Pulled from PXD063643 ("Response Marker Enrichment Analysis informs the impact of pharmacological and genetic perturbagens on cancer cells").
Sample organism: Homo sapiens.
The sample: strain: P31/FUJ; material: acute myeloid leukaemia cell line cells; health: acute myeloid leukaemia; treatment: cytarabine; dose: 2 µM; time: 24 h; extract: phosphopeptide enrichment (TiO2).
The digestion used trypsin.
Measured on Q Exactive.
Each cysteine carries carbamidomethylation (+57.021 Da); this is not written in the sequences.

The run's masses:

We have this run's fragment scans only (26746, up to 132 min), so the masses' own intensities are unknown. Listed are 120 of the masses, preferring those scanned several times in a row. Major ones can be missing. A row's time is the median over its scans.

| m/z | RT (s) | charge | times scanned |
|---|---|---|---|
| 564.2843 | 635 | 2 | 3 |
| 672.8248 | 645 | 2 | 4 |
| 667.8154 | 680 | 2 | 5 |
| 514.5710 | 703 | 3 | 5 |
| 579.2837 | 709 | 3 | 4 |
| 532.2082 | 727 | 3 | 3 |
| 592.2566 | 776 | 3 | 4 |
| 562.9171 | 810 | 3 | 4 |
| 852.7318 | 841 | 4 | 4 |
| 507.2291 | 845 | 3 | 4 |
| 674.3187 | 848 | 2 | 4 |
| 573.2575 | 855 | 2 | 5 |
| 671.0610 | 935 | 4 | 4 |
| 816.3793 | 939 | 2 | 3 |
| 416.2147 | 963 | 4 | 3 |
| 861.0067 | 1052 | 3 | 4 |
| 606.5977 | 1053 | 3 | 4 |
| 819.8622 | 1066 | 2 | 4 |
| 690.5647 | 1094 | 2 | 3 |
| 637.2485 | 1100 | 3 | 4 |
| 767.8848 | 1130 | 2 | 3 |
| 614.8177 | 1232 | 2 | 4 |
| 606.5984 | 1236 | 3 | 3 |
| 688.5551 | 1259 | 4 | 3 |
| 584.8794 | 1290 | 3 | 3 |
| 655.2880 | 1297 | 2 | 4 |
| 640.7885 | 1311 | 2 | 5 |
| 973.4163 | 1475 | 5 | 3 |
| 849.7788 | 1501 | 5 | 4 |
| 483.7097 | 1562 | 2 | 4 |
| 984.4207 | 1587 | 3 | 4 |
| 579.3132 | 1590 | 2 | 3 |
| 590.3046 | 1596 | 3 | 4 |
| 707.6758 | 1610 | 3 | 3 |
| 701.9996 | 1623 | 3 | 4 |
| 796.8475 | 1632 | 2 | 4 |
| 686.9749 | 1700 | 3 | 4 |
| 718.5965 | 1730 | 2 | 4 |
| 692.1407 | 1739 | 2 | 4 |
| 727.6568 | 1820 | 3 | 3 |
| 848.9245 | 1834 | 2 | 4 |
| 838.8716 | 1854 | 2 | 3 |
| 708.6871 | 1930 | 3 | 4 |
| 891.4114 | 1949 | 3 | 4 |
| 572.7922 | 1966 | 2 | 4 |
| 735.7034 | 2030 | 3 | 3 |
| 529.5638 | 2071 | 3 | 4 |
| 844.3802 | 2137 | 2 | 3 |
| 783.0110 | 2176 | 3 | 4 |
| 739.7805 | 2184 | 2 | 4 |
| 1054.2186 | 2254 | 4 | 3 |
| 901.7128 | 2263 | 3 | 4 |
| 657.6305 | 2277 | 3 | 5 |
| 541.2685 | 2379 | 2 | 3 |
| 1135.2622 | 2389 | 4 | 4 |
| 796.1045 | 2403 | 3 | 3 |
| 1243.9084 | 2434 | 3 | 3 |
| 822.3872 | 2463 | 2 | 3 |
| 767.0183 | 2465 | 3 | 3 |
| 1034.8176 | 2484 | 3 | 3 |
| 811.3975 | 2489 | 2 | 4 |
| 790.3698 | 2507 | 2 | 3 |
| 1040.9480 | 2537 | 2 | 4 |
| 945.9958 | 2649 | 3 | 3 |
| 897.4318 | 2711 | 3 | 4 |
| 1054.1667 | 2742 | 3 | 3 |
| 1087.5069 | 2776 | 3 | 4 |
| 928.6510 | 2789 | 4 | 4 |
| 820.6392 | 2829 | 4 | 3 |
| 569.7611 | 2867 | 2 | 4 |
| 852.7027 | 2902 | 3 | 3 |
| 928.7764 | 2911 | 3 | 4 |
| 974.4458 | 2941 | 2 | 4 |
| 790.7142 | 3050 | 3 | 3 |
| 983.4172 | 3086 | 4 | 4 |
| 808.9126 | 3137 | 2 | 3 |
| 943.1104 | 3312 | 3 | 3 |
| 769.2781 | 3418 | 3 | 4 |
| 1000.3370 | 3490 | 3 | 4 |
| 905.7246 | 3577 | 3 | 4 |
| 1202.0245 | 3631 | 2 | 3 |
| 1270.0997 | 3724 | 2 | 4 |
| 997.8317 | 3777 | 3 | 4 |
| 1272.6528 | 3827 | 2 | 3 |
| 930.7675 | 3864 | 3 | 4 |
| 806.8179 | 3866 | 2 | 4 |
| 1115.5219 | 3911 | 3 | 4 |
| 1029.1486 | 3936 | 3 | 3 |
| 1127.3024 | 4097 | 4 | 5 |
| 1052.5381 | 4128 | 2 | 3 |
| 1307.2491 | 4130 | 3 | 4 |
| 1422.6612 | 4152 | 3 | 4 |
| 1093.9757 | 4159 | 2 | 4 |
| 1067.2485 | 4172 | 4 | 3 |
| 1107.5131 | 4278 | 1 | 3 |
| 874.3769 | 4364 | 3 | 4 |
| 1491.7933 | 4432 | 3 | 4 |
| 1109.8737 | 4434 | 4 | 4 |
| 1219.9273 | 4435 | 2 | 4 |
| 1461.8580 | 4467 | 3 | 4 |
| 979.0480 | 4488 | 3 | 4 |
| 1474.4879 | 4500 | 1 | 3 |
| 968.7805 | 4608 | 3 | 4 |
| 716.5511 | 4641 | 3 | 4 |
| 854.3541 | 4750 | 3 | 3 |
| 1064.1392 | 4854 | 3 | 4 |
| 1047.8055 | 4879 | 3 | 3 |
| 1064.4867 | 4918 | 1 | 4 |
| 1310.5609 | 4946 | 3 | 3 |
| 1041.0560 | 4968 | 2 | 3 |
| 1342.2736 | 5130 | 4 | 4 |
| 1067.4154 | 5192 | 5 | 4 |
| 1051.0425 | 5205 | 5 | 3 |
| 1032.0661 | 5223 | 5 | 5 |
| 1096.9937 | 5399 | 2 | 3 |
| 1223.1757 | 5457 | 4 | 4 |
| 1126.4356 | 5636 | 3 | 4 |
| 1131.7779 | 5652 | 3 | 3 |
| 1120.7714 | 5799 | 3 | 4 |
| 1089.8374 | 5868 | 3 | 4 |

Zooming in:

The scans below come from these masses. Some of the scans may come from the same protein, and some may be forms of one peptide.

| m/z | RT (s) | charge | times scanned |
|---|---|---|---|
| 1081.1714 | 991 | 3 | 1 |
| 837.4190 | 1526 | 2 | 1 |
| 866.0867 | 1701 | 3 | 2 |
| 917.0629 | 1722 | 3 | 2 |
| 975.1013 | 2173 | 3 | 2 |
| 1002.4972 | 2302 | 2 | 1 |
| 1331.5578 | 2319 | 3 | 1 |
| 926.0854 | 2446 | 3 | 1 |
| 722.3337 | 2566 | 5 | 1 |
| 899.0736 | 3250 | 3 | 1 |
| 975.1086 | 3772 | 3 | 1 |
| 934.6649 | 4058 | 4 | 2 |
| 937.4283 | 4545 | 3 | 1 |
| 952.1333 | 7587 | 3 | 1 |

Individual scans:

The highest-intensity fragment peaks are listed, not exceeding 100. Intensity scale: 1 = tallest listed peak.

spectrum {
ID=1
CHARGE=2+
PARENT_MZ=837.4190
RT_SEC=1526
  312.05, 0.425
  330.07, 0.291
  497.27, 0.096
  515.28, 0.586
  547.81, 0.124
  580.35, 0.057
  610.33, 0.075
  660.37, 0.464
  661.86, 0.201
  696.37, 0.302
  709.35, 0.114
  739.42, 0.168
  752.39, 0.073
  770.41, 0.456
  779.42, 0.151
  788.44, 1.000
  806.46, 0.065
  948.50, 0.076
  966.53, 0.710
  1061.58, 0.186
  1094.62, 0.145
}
Best candidate: LAS[Phospho]PMKPVPGTPPSSK (prob. 90%)
From: Mediator of RNA polymerase II transcription subunit 1 (MED1, Q15648)
Fragment assignments: y5-H2O = 497.27, y5 = 515.28, y11^2+ = 547.81, b6-H3PO4 = 610.33, y13^2+ = 661.86, y14-H3PO4^2+ = 696.37, y8-H2O = 752.39, y8 = 770.41, precursor-H3PO4^2+ = 788.44, b8-H3PO4 = 806.46, y10 = 966.53, b11-H3PO4 = 1061.58, y11 = 1094.62

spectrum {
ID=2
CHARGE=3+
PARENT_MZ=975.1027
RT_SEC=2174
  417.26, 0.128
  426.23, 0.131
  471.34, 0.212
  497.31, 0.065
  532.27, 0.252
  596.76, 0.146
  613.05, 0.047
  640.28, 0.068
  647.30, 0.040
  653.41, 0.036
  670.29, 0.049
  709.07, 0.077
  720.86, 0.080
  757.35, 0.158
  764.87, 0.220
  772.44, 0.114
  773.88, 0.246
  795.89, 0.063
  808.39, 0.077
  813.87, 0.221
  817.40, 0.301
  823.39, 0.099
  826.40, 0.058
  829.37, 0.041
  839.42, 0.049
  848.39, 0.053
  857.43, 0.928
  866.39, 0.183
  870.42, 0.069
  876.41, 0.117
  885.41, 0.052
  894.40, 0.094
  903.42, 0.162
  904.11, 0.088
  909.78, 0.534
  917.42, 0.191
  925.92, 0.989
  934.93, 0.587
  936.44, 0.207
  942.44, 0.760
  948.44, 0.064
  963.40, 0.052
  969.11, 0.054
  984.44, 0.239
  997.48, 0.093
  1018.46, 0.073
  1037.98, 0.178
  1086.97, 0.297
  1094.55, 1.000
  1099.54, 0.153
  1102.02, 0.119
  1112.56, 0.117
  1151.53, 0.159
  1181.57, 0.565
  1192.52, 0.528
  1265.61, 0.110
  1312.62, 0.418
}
Best candidate: TPNLVKHS[Phospho]PSEDKMSPAS[Phospho]PIDDIER (prob. 85%) / none of these (prob. 15%)
From: ELL-associated factor 2 (EAF2, Q96CJ1)
Fragment assignments: b4 = 426.23, y4 = 532.27, y10^2+ = 596.76, y11^2+ = 640.28, y5 = 647.30, y13-H3PO4^2+ = 720.86, b13^2+ = 757.35, b7-H2O = 772.44, b14-H3PO4^2+ = 773.88, b14-H2O^2+ = 813.87, b15-H3PO4^2+ = 817.40, y7-H2O = 839.42, y7 = 857.43, b15^2+ = 866.39, y17-H3PO4^2+ = 934.93, precursor-H3PO4^3+ = 942.44, precursor-H2O^3+ = 969.11, y9-H3PO4 = 997.48, y19-H3PO4^2+ = 1086.97, y10-H3PO4 = 1094.55, y11-H3PO4 = 1181.57, y10 = 1192.52, y12-H3PO4 = 1312.62

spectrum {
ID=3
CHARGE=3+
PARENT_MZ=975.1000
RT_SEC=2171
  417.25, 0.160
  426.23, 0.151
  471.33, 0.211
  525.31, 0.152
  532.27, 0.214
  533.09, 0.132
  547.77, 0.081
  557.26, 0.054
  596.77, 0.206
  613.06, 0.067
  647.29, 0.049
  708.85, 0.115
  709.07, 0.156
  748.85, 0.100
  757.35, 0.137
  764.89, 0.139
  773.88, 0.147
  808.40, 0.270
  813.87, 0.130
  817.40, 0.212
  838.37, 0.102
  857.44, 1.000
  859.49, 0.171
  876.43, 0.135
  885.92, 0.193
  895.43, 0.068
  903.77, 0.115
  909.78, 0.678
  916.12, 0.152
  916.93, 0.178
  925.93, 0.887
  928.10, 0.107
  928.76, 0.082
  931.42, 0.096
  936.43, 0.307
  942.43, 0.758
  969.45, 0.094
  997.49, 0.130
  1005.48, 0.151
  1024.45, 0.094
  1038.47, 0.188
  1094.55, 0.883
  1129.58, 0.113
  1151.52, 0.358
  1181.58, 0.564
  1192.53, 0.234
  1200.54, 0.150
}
Same precursor as scan 2 and at about the same time. The peaks in common include scan 2's b4, b13^2+, y4, y5, y7, y10 and y10^2+.
Best candidate: TPNLVKHS[Phospho]PSEDKMSPAS[Phospho]PIDDIER (prob. 85%) / TPNLVKHSPS[Phospho]EDKMSPAS[Phospho]PIDDIER (prob. 10%)
Localization is not certain.
From: ELL-associated factor 2 (EAF2, Q96CJ1)
Fragment assignments under the best match: y3 = 417.25, b4 = 426.23, b5 = 525.31, y4 = 532.27, y10-H3PO4^2+ = 547.77, int(PSEDK) = 557.26, y10^2+ = 596.77, y5 = 647.29, b13-NH3^2+ = 748.85, b13^2+ = 757.35, b14-H3PO4^2+ = 773.88, b14-H2O^2+ = 813.87, b15-H3PO4^2+ = 817.40, y7 = 857.44, b8-H3PO4 = 859.49, precursor-H3PO4^3+ = 942.43, y9-H3PO4 = 997.49, y8 = 1024.45, y10-H3PO4 = 1094.55, y11-H3PO4 = 1181.58, y10 = 1192.53, y21-H3PO4^2+ = 1200.54

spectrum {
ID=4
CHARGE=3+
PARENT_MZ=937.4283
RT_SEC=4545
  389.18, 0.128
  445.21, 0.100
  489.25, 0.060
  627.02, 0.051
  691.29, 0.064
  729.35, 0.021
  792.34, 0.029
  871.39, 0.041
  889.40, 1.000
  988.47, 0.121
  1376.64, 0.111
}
Best candidate: LLSYMGLDFNS[Phospho]LPYQVPTSDEGGAR (prob. 40%) / LLS[Phospho]YMGLDFNSLPYQVPTSDEGGAR (prob. 25%) / LLSY[Phospho]MGLDFNSLPYQVPTSDEGGAR (prob. 20%) / none of these (prob. 15%)
Localization is not certain.
From: Calcium-binding and coiled-coil domain-containing protein 2 (CALCOCO2, Q13137)
Fragment assignments under the best match: int(PYQ) = 389.18, y9^2+ = 445.21, y5 = 489.25, y7 = 691.29, y8 = 792.34, y9-H2O = 871.39, y9 = 889.40, y10 = 988.47, y13 = 1376.64

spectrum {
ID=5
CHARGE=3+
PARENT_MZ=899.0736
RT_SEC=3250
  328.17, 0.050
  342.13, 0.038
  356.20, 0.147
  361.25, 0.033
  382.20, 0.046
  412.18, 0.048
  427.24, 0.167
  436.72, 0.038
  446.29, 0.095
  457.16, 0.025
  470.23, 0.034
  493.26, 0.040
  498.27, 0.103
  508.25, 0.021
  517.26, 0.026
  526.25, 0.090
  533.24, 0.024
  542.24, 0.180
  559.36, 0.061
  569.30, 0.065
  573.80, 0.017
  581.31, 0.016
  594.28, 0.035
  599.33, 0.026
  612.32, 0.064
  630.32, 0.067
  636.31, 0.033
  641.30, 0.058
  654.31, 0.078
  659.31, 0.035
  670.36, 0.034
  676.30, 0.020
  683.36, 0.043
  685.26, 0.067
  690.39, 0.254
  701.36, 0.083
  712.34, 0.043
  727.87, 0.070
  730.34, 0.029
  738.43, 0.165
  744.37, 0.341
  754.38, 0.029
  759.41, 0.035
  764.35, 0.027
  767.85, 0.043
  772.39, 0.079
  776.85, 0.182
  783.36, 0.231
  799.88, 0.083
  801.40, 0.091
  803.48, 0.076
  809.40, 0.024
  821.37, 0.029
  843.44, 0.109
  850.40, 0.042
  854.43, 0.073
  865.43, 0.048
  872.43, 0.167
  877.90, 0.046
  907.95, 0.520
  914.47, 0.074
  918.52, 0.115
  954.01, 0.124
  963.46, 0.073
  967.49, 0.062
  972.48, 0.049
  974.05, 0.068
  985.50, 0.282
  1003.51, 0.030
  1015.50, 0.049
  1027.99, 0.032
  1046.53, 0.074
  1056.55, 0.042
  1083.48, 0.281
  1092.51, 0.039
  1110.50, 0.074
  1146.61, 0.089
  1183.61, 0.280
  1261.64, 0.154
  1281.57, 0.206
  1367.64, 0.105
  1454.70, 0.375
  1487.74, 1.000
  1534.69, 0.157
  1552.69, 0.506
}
Best candidate: IES[Phospho]DVQEPTEPEDDLDIMLGNKK (prob. 90%)
From: Eukaryotic translation initiation factor 2 subunit 2 (EIF2S2, P20042)
Fragment assignments: int(PED) = 342.13, int(PEDD) = 457.16, b5-H3PO4 = 526.25, y5 = 559.36, y10^2+ = 573.80, b6-H3PO4 = 654.31, y6 = 690.39, y13^2+ = 744.37, b7-H3PO4 = 783.36, y14-H2O^2+ = 799.88, y7 = 803.48, y15-H2O^2+ = 850.40, y16^2+ = 907.95, y8 = 918.52, y17-H2O^2+ = 963.46, y17^2+ = 972.48, y18-NH3^2+ = 1027.99, b10-H3PO4 = 1110.50, y10 = 1146.61, y11 = 1261.64, y13 = 1487.74

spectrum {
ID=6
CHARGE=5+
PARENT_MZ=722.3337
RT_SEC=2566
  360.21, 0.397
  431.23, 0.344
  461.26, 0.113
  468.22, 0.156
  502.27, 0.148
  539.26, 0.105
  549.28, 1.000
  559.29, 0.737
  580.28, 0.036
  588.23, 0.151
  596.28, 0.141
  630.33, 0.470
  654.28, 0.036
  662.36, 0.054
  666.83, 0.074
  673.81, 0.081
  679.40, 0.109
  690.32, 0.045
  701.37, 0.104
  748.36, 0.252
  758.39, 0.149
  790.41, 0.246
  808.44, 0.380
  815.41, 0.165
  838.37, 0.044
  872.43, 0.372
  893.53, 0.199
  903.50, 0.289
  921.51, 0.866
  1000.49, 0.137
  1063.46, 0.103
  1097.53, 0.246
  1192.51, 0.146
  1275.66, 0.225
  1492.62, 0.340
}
Best candidate: ESPRPLQLPGAEGPAIS[Phospho]DGEEGGGEPGAGGGAAGAAGAGR (prob. 90%)
From: La-related protein 1 (LARP1, Q6PKG0)
Fragment assignments: b8^2+ = 461.26, y6 = 502.27, y15^2+ = 549.28, y7 = 559.29, y8 = 630.33, b6-H2O = 662.36, y19-H2O^2+ = 690.32, y9 = 701.37, y10 = 758.39, b7-H2O = 790.41, b7 = 808.44, y11 = 815.41, y12 = 872.43, b8-H2O = 903.50, b8 = 921.51, y14 = 1000.49, y15 = 1097.53, b12 = 1275.66

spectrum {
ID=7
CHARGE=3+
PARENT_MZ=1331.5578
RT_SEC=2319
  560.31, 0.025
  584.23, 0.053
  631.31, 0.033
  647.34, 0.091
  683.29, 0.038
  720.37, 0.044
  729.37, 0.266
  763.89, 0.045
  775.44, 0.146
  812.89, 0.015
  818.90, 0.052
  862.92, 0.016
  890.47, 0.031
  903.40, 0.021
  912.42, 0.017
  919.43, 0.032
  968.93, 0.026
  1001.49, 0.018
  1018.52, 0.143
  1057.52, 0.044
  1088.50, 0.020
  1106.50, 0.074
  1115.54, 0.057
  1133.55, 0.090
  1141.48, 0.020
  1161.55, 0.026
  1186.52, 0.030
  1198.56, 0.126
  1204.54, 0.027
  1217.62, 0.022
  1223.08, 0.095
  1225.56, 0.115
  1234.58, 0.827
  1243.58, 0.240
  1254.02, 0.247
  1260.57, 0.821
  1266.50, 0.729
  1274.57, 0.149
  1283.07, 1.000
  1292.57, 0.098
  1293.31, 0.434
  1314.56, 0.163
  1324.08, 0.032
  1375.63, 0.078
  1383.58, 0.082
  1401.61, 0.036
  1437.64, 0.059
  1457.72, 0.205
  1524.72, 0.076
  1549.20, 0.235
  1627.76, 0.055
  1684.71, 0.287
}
Best candidate: EGETQGVAFEHESPADFQNS[Phospho]QS[Phospho]PVQDQDKSQLSGR (prob. 75%) / EGETQGVAFEHES[Phospho]PADFQNSQS[Phospho]PVQDQDKSQLSGR (prob. 10%)
Localization is not certain.
From: RNA-binding protein 6 (RBM6, P78332)
Fragment assignments under the best match: y5 = 560.31, b6-H2O = 584.23, y11^2+ = 631.31, y6 = 647.34, b7-H2O = 683.29, y13-H2O^2+ = 720.37, y13^2+ = 729.37, y14-H3PO4^2+ = 763.89, y7 = 775.44, y14^2+ = 812.89, y8 = 890.47, b9 = 919.43, y9-NH3 = 1001.49, y9 = 1018.52, y10-H2O = 1115.54, y10 = 1133.55, y11-H2O = 1243.58, b12 = 1314.56, b13-H2O = 1383.58, b13 = 1401.61, y13 = 1457.72, b16 = 1684.71

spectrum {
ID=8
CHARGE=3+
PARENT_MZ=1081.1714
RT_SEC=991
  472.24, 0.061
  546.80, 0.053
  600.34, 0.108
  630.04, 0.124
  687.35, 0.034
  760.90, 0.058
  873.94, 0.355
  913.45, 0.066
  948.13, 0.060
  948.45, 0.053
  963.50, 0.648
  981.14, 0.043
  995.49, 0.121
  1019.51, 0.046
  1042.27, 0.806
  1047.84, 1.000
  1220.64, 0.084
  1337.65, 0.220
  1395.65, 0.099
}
Best candidate: S[Phospho]NVVSPTKNEDN[Deamidated]GAPENSVEKPHEKPEAR picked at isotope +1 (prob. 60%) / SNVVS[Phospho]PTKNEDNGAPENSVEKPHEKPEAR picked at isotope +2 (prob. 20%) / S[Phospho]NVVSPTKNEDNGAPENSVEKPHEKPEAR picked at isotope +2 (prob. 5%) / none of these (prob. 15%)
From: La-related protein 4 (LARP4, Q71RC2)
Fragment assignments under the best match: y5 = 600.34, y13^2+ = 760.90, y15^2+ = 873.94, y8 = 963.50, y18^2+ = 995.49, y10 = 1220.64, y24^2+ = 1337.65

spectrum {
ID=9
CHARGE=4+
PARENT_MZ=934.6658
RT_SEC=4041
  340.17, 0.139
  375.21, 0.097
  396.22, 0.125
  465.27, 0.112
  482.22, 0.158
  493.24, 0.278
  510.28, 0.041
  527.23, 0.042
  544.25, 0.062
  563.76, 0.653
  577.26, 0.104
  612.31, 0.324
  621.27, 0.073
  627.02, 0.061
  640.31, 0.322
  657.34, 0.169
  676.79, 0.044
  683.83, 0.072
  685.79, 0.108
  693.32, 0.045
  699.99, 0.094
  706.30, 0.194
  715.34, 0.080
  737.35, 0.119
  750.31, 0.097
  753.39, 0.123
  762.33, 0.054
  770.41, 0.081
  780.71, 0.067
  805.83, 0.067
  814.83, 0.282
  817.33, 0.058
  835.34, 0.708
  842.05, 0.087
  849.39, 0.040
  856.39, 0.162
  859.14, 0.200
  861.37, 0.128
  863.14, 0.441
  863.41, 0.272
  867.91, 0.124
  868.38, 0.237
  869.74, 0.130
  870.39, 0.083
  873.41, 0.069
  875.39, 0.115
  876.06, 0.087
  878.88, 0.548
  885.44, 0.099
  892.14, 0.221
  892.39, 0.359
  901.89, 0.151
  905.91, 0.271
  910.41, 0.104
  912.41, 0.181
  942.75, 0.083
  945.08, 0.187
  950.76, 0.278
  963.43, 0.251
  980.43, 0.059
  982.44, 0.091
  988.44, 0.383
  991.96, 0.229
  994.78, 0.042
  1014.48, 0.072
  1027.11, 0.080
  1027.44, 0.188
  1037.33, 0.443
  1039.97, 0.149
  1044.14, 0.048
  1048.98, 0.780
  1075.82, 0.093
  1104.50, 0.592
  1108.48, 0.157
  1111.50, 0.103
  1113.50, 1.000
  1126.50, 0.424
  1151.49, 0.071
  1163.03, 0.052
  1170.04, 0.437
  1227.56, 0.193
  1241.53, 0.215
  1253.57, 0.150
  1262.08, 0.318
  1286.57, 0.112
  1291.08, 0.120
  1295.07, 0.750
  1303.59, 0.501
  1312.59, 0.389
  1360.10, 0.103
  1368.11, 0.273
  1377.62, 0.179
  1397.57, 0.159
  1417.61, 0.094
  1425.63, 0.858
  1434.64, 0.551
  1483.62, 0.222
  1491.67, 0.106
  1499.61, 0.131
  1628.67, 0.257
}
Best candidate: LGPQNFIDETS[Phospho]DIENLLKEEEDYKEENNDSK (prob. 75%) / LGPQNFIDET[Phospho]SDIENLLKEEEDYKEENNDSK (prob. 25%)
Localization is not certain.
From: Ribosome biogenesis protein BMS1 homolog (BMS1, Q14692)
Fragment assignments under the best match: b4 = 396.22, y8^2+ = 482.22, b5-NH3 = 493.24, y9^2+ = 563.76, y5 = 577.26, y10^2+ = 621.27, b6-NH3 = 640.31, b6 = 657.34, y11-H2O^2+ = 676.79, y11^2+ = 685.79, y6 = 706.30, int(PQNFID) = 715.34, y12^2+ = 750.31, b7-NH3 = 753.39, b7 = 770.41, y13-H2O^2+ = 805.83, y13^2+ = 814.83, y7-H2O = 817.33, y7 = 835.34, y14^2+ = 878.88, b8 = 885.44, y29^4+ = 892.14, y29^4+ isotope = 892.39, y8 = 963.43, y16^2+ = 991.96, b9 = 1014.48, y25^3+ = 1027.11, y25^3+ isotope = 1027.44, y17-H2O^2+ = 1039.97, y17^2+ = 1048.98, y18-H2O^2+ = 1104.50, y9-H2O = 1108.48, y18^2+ = 1113.50, y9 = 1126.50, y19^2+ = 1170.04, y20^2+ = 1227.56, y10 = 1241.53, y21-H3PO4^2+ = 1262.08, y22-H3PO4^2+ = 1312.59, b12 = 1397.57, y23-NH3^2+ = 1417.61, y24-H3PO4^2+ = 1434.64, y24^2+ = 1483.62, y12 = 1499.61, y13 = 1628.67

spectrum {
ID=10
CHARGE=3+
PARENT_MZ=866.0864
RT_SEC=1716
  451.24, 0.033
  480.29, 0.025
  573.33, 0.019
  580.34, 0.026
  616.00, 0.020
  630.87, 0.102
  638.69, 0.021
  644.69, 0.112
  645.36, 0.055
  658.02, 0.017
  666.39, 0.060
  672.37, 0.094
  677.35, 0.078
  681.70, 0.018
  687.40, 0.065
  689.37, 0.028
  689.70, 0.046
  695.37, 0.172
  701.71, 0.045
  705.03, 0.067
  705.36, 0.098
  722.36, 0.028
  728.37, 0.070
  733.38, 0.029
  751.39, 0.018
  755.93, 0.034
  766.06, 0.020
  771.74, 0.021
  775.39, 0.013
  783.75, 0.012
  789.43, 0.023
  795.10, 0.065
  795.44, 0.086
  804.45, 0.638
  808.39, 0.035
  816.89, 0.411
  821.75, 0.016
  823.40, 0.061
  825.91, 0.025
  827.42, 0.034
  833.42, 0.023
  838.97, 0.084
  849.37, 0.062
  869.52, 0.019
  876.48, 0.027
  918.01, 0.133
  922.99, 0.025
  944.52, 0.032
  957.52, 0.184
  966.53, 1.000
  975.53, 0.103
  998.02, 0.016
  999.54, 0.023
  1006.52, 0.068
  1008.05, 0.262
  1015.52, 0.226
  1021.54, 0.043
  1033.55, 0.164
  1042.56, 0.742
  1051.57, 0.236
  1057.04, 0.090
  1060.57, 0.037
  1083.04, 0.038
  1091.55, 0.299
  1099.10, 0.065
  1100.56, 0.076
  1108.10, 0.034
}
Best candidate: GQLST[Phospho]PTGS[Phospho]PHLTTVHRPLPPSR (prob. 75%) / GQLS[Phospho]TPTGS[Phospho]PHLTTVHRPLPPSR (prob. 10%) / GQLST[Phospho]PT[Phospho]GSPHLTTVHRPLPPSR (prob. 10%)
Localization is not certain.
From: Phosphatase and actin regulator 3 (PHACTR3, Q96KR7)
Fragment assignments under the best match: y8^2+ = 480.29, y10^2+ = 580.34, y11^2+ = 630.87, y6 = 666.39, y12^2+ = 687.40, y13^2+ = 755.93, y14-H2O^2+ = 795.44, y14^2+ = 804.45, precursor-H3PO4^3+ = 833.42, y15-H3PO4^2+ = 838.97, y17-H3PO4^2+ = 918.01, y18-H3PO4^2+ = 966.53, y18-H2O^2+ = 1006.52, y18^2+ = 1015.52, y19-H3PO4^2+ = 1057.04, y20-H3PO4^2+ = 1100.56

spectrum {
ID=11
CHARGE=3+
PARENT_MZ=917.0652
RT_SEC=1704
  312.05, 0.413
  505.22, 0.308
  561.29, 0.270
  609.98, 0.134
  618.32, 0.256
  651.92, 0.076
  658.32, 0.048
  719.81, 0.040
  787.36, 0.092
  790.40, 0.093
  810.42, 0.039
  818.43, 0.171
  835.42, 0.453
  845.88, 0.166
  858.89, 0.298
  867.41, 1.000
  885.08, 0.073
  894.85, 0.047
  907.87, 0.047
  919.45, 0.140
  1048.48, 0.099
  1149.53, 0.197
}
Best candidate: KKPFMLDEEGDT[Phospho]QTEETQPSETK picked at isotope +1 (prob. 40%) / KKPFMLDEEGDT[Phospho]Q[Deamidated]TEETQPSETK (prob. 20%) / none of these (prob. 40%)
Either deamidation, or the instrument picked a heavier isotope.
From: Eukaryotic translation initiation factor 2 subunit 2 (EIF2S2, P20042), if the peptide is right
Fragment assignments under the best match: y5 = 561.29, y7 = 790.40, y8 = 919.45, y9 = 1048.48, y10 = 1149.53

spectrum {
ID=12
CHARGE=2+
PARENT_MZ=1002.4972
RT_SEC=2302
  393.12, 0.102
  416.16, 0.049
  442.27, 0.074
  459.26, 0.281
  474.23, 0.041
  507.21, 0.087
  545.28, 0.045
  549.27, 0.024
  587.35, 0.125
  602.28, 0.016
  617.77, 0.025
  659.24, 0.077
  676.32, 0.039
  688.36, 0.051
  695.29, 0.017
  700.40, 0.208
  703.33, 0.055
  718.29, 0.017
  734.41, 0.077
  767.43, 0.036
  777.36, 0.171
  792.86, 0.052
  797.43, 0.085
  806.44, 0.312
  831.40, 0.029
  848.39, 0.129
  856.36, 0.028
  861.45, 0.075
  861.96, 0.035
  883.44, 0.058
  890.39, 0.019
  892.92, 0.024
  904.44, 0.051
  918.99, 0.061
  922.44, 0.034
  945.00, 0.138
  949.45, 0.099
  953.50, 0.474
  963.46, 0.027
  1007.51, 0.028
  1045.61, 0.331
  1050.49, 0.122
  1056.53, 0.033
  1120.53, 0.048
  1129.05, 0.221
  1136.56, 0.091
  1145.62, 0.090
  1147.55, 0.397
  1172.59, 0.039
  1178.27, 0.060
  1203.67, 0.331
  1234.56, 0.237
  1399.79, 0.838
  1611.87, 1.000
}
Best candidate: S[Phospho]PQPDPVGTPTIFKPQSK (prob. 90%)
From: Proliferation marker protein Ki-67 (MKI67, P46013)
Fragment assignments: b3 = 393.12, y4 = 459.26, y5 = 587.35, y13^2+ = 700.40, b7-H3PO4 = 703.33, y15-H2O^2+ = 797.43, y15^2+ = 806.44, y16-NH3^2+ = 861.96, y17^2+ = 918.99, precursor-H3PO4^2+ = 953.50, y9 = 1045.61, b12-H3PO4 = 1172.59, y11 = 1203.67, y13 = 1399.79, y15 = 1611.87

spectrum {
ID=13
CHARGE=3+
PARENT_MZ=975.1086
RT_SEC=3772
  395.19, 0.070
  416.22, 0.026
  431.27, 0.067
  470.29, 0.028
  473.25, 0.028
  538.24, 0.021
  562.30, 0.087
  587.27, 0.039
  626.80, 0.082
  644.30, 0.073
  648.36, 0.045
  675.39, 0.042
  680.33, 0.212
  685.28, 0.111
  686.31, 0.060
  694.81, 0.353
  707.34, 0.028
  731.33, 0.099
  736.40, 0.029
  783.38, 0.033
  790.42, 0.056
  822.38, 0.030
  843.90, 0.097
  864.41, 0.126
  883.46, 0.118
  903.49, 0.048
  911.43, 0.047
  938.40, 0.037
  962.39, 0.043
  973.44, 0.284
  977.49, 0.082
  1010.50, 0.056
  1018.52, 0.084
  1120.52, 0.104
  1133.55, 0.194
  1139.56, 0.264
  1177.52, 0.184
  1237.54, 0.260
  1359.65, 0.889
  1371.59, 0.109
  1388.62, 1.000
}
Best candidate: DLKIES[Phospho]DVQEPTEPEDDLDIMLGNK (prob. 99%)
From: Eukaryotic translation initiation factor 2 subunit 2 (EIF2S2, P20042)
Fragment assignments: y4 = 431.27, b4 = 470.29, int(LDIM) = 473.25, y5 = 562.30, y6 = 675.39, y12^2+ = 680.33, b7-H3PO4 = 783.38, y7 = 790.42, b14-H2O^2+ = 822.38, y15^2+ = 843.90, y8 = 903.49, b9-H3PO4 = 1010.50, y9 = 1018.52, y10 = 1133.55, b10-H3PO4 = 1139.56, b10 = 1237.54, y12 = 1359.65

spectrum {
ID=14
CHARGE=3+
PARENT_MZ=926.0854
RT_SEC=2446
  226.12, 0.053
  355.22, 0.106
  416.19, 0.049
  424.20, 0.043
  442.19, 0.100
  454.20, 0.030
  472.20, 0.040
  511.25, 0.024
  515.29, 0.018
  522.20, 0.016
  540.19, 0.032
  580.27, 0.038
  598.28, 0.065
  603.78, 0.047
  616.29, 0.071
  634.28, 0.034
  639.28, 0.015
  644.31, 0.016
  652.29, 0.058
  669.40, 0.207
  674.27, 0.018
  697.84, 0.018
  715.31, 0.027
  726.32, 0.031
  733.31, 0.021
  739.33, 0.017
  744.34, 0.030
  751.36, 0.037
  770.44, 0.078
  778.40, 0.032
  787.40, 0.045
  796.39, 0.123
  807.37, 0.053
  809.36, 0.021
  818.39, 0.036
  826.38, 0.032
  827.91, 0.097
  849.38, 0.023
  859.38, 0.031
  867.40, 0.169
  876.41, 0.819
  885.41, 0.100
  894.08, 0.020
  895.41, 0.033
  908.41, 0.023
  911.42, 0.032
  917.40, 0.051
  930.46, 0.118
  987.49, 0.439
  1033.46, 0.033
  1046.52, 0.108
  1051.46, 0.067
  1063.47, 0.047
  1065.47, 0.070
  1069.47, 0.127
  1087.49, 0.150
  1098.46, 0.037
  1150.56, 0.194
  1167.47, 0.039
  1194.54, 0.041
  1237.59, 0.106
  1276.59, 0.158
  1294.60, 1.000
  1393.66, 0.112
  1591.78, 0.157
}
Best candidate: T[Phospho]ASISSSPSEGTPTVGSYGCTPQSLPK (prob. 25%) / TAS[Phospho]ISSSPSEGTPTVGSYGCTPQSLPK (prob. 25%) / TASIS[Phospho]SSPSEGTPTVGSYGCTPQSLPK (prob. 15%) / TASISSS[Phospho]PSEGTPTVGSYGCTPQSLPK (prob. 10%) / none of these (prob. 25%)
Localization is not certain.
From: La-related protein 1 (LARP1, Q6PKG0), if the peptide is right
Fragment assignments under the best match: int(PSEGT) = 472.20, b5-H2O = 522.20, b7-H3PO4 = 616.29, y6 = 669.40, y7 = 770.44, y15-H2O^2+ = 787.40, y15^2+ = 796.39, y8 = 930.46, y9 = 987.49, b12-H3PO4 = 1087.49, y10 = 1150.56, b12-H2O = 1167.47, y11 = 1237.59, y12-H2O = 1276.59, y12 = 1294.60, y13 = 1393.66, y15 = 1591.78

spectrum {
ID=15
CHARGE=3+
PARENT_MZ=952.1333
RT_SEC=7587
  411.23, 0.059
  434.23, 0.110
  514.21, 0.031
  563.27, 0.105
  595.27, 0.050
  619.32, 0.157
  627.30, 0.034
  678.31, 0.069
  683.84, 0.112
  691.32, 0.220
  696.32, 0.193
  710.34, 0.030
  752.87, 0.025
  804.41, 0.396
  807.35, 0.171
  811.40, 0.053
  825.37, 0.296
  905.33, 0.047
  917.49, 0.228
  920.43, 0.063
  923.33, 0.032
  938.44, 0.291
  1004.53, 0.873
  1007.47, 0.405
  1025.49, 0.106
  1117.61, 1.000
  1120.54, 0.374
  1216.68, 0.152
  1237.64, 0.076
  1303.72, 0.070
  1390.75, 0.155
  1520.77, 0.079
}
Best candidate: [Gln->pyro-Glu]-QTVVS[Phospho]DTELSIVESSVISLLQEAESK (prob. 85%) / [Gln->pyro-Glu]-QTVVSDT[Phospho]ELSIVESSVISLLQEAESK (prob. 5%) / [Gln->pyro-Glu]-QT[Phospho]VVSDTELSIVESSVISLLQEAESK (prob. 5%)
Localization is not certain.
From: WD repeat-containing protein 11 (WDR11, Q9BZH6)
Fragment assignments under the best match: b4 = 411.23, y4 = 434.23, y5 = 563.27, b6-H3PO4 = 595.27, y6 = 691.32, b7-H3PO4 = 696.32, y7 = 804.41, b8-H3PO4 = 825.37, b8-H2O = 905.33, y8 = 917.49, b8 = 923.33, b9-H3PO4 = 938.44, y9 = 1004.53, b10-H3PO4 = 1025.49, y10 = 1117.61, y11 = 1216.68, b12-H3PO4 = 1237.64, y12 = 1303.72, y13 = 1390.75

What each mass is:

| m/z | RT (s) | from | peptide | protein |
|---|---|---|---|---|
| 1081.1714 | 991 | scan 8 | S[Phospho]NVVSPTKNEDN[Deamidated]GAPENSVEKPHEKPEAR picked at isotope +1 (modification uncertain) | LARP4 |
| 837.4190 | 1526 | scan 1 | LAS[Phospho]PMKPVPGTPPSSK | MED1 |
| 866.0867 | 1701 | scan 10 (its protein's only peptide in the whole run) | GQLST[Phospho]PTGS[Phospho]PHLTTVHRPLPPSR (site uncertain) | PHACTR3 (rests on one peptide) |
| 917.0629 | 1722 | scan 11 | KKPFMLDEEGDT[Phospho]QTEETQPSETK picked at isotope +1 (only a guess) | EIF2S2, if the peptide is right |
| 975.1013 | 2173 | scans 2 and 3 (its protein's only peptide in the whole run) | TPNLVKHS[Phospho]PSEDKMSPAS[Phospho]PIDDIER (site uncertain) | EAF2 (rests on one peptide) |
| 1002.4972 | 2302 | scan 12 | S[Phospho]PQPDPVGTPTIFKPQSK | MKI67 |
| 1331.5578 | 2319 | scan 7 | EGETQGVAFEHESPADFQNS[Phospho]QS[Phospho]PVQDQDKSQLSGR (site uncertain) | RBM6 |
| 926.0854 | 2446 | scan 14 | T[Phospho]ASISSSPSEGTPTVGSYGCTPQSLPK (only a guess) | LARP1, if the peptide is right |
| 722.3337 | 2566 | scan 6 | ESPRPLQLPGAEGPAIS[Phospho]DGEEGGGEPGAGGGAAGAAGAGR | LARP1 |
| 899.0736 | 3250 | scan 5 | IES[Phospho]DVQEPTEPEDDLDIMLGNKK | EIF2S2 |
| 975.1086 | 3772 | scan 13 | DLKIES[Phospho]DVQEPTEPEDDLDIMLGNK | EIF2S2 |
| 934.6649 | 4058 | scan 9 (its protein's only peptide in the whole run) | LGPQNFIDETS[Phospho]DIENLLKEEEDYKEENNDSK (site uncertain) | BMS1 (rests on one peptide) |
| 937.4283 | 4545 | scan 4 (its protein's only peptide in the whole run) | LLSYMGLDFNS[Phospho]LPYQVPTSDEGGAR (site uncertain) | CALCOCO2 (rests on one peptide) |
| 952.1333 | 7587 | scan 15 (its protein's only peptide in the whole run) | [Gln->pyro-Glu]-QTVVS[Phospho]DTELSIVESSVISLLQEAESK (site uncertain) | WDR11 (rests on one peptide) |

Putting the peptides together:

- Scans 5 and 13: 2 peptides of Eukaryotic translation initiation factor 2 subunit 2 (EIF2S2, P20042). These scans cover residues 100-125 of its 333 residues. Scan 11 may belong here too.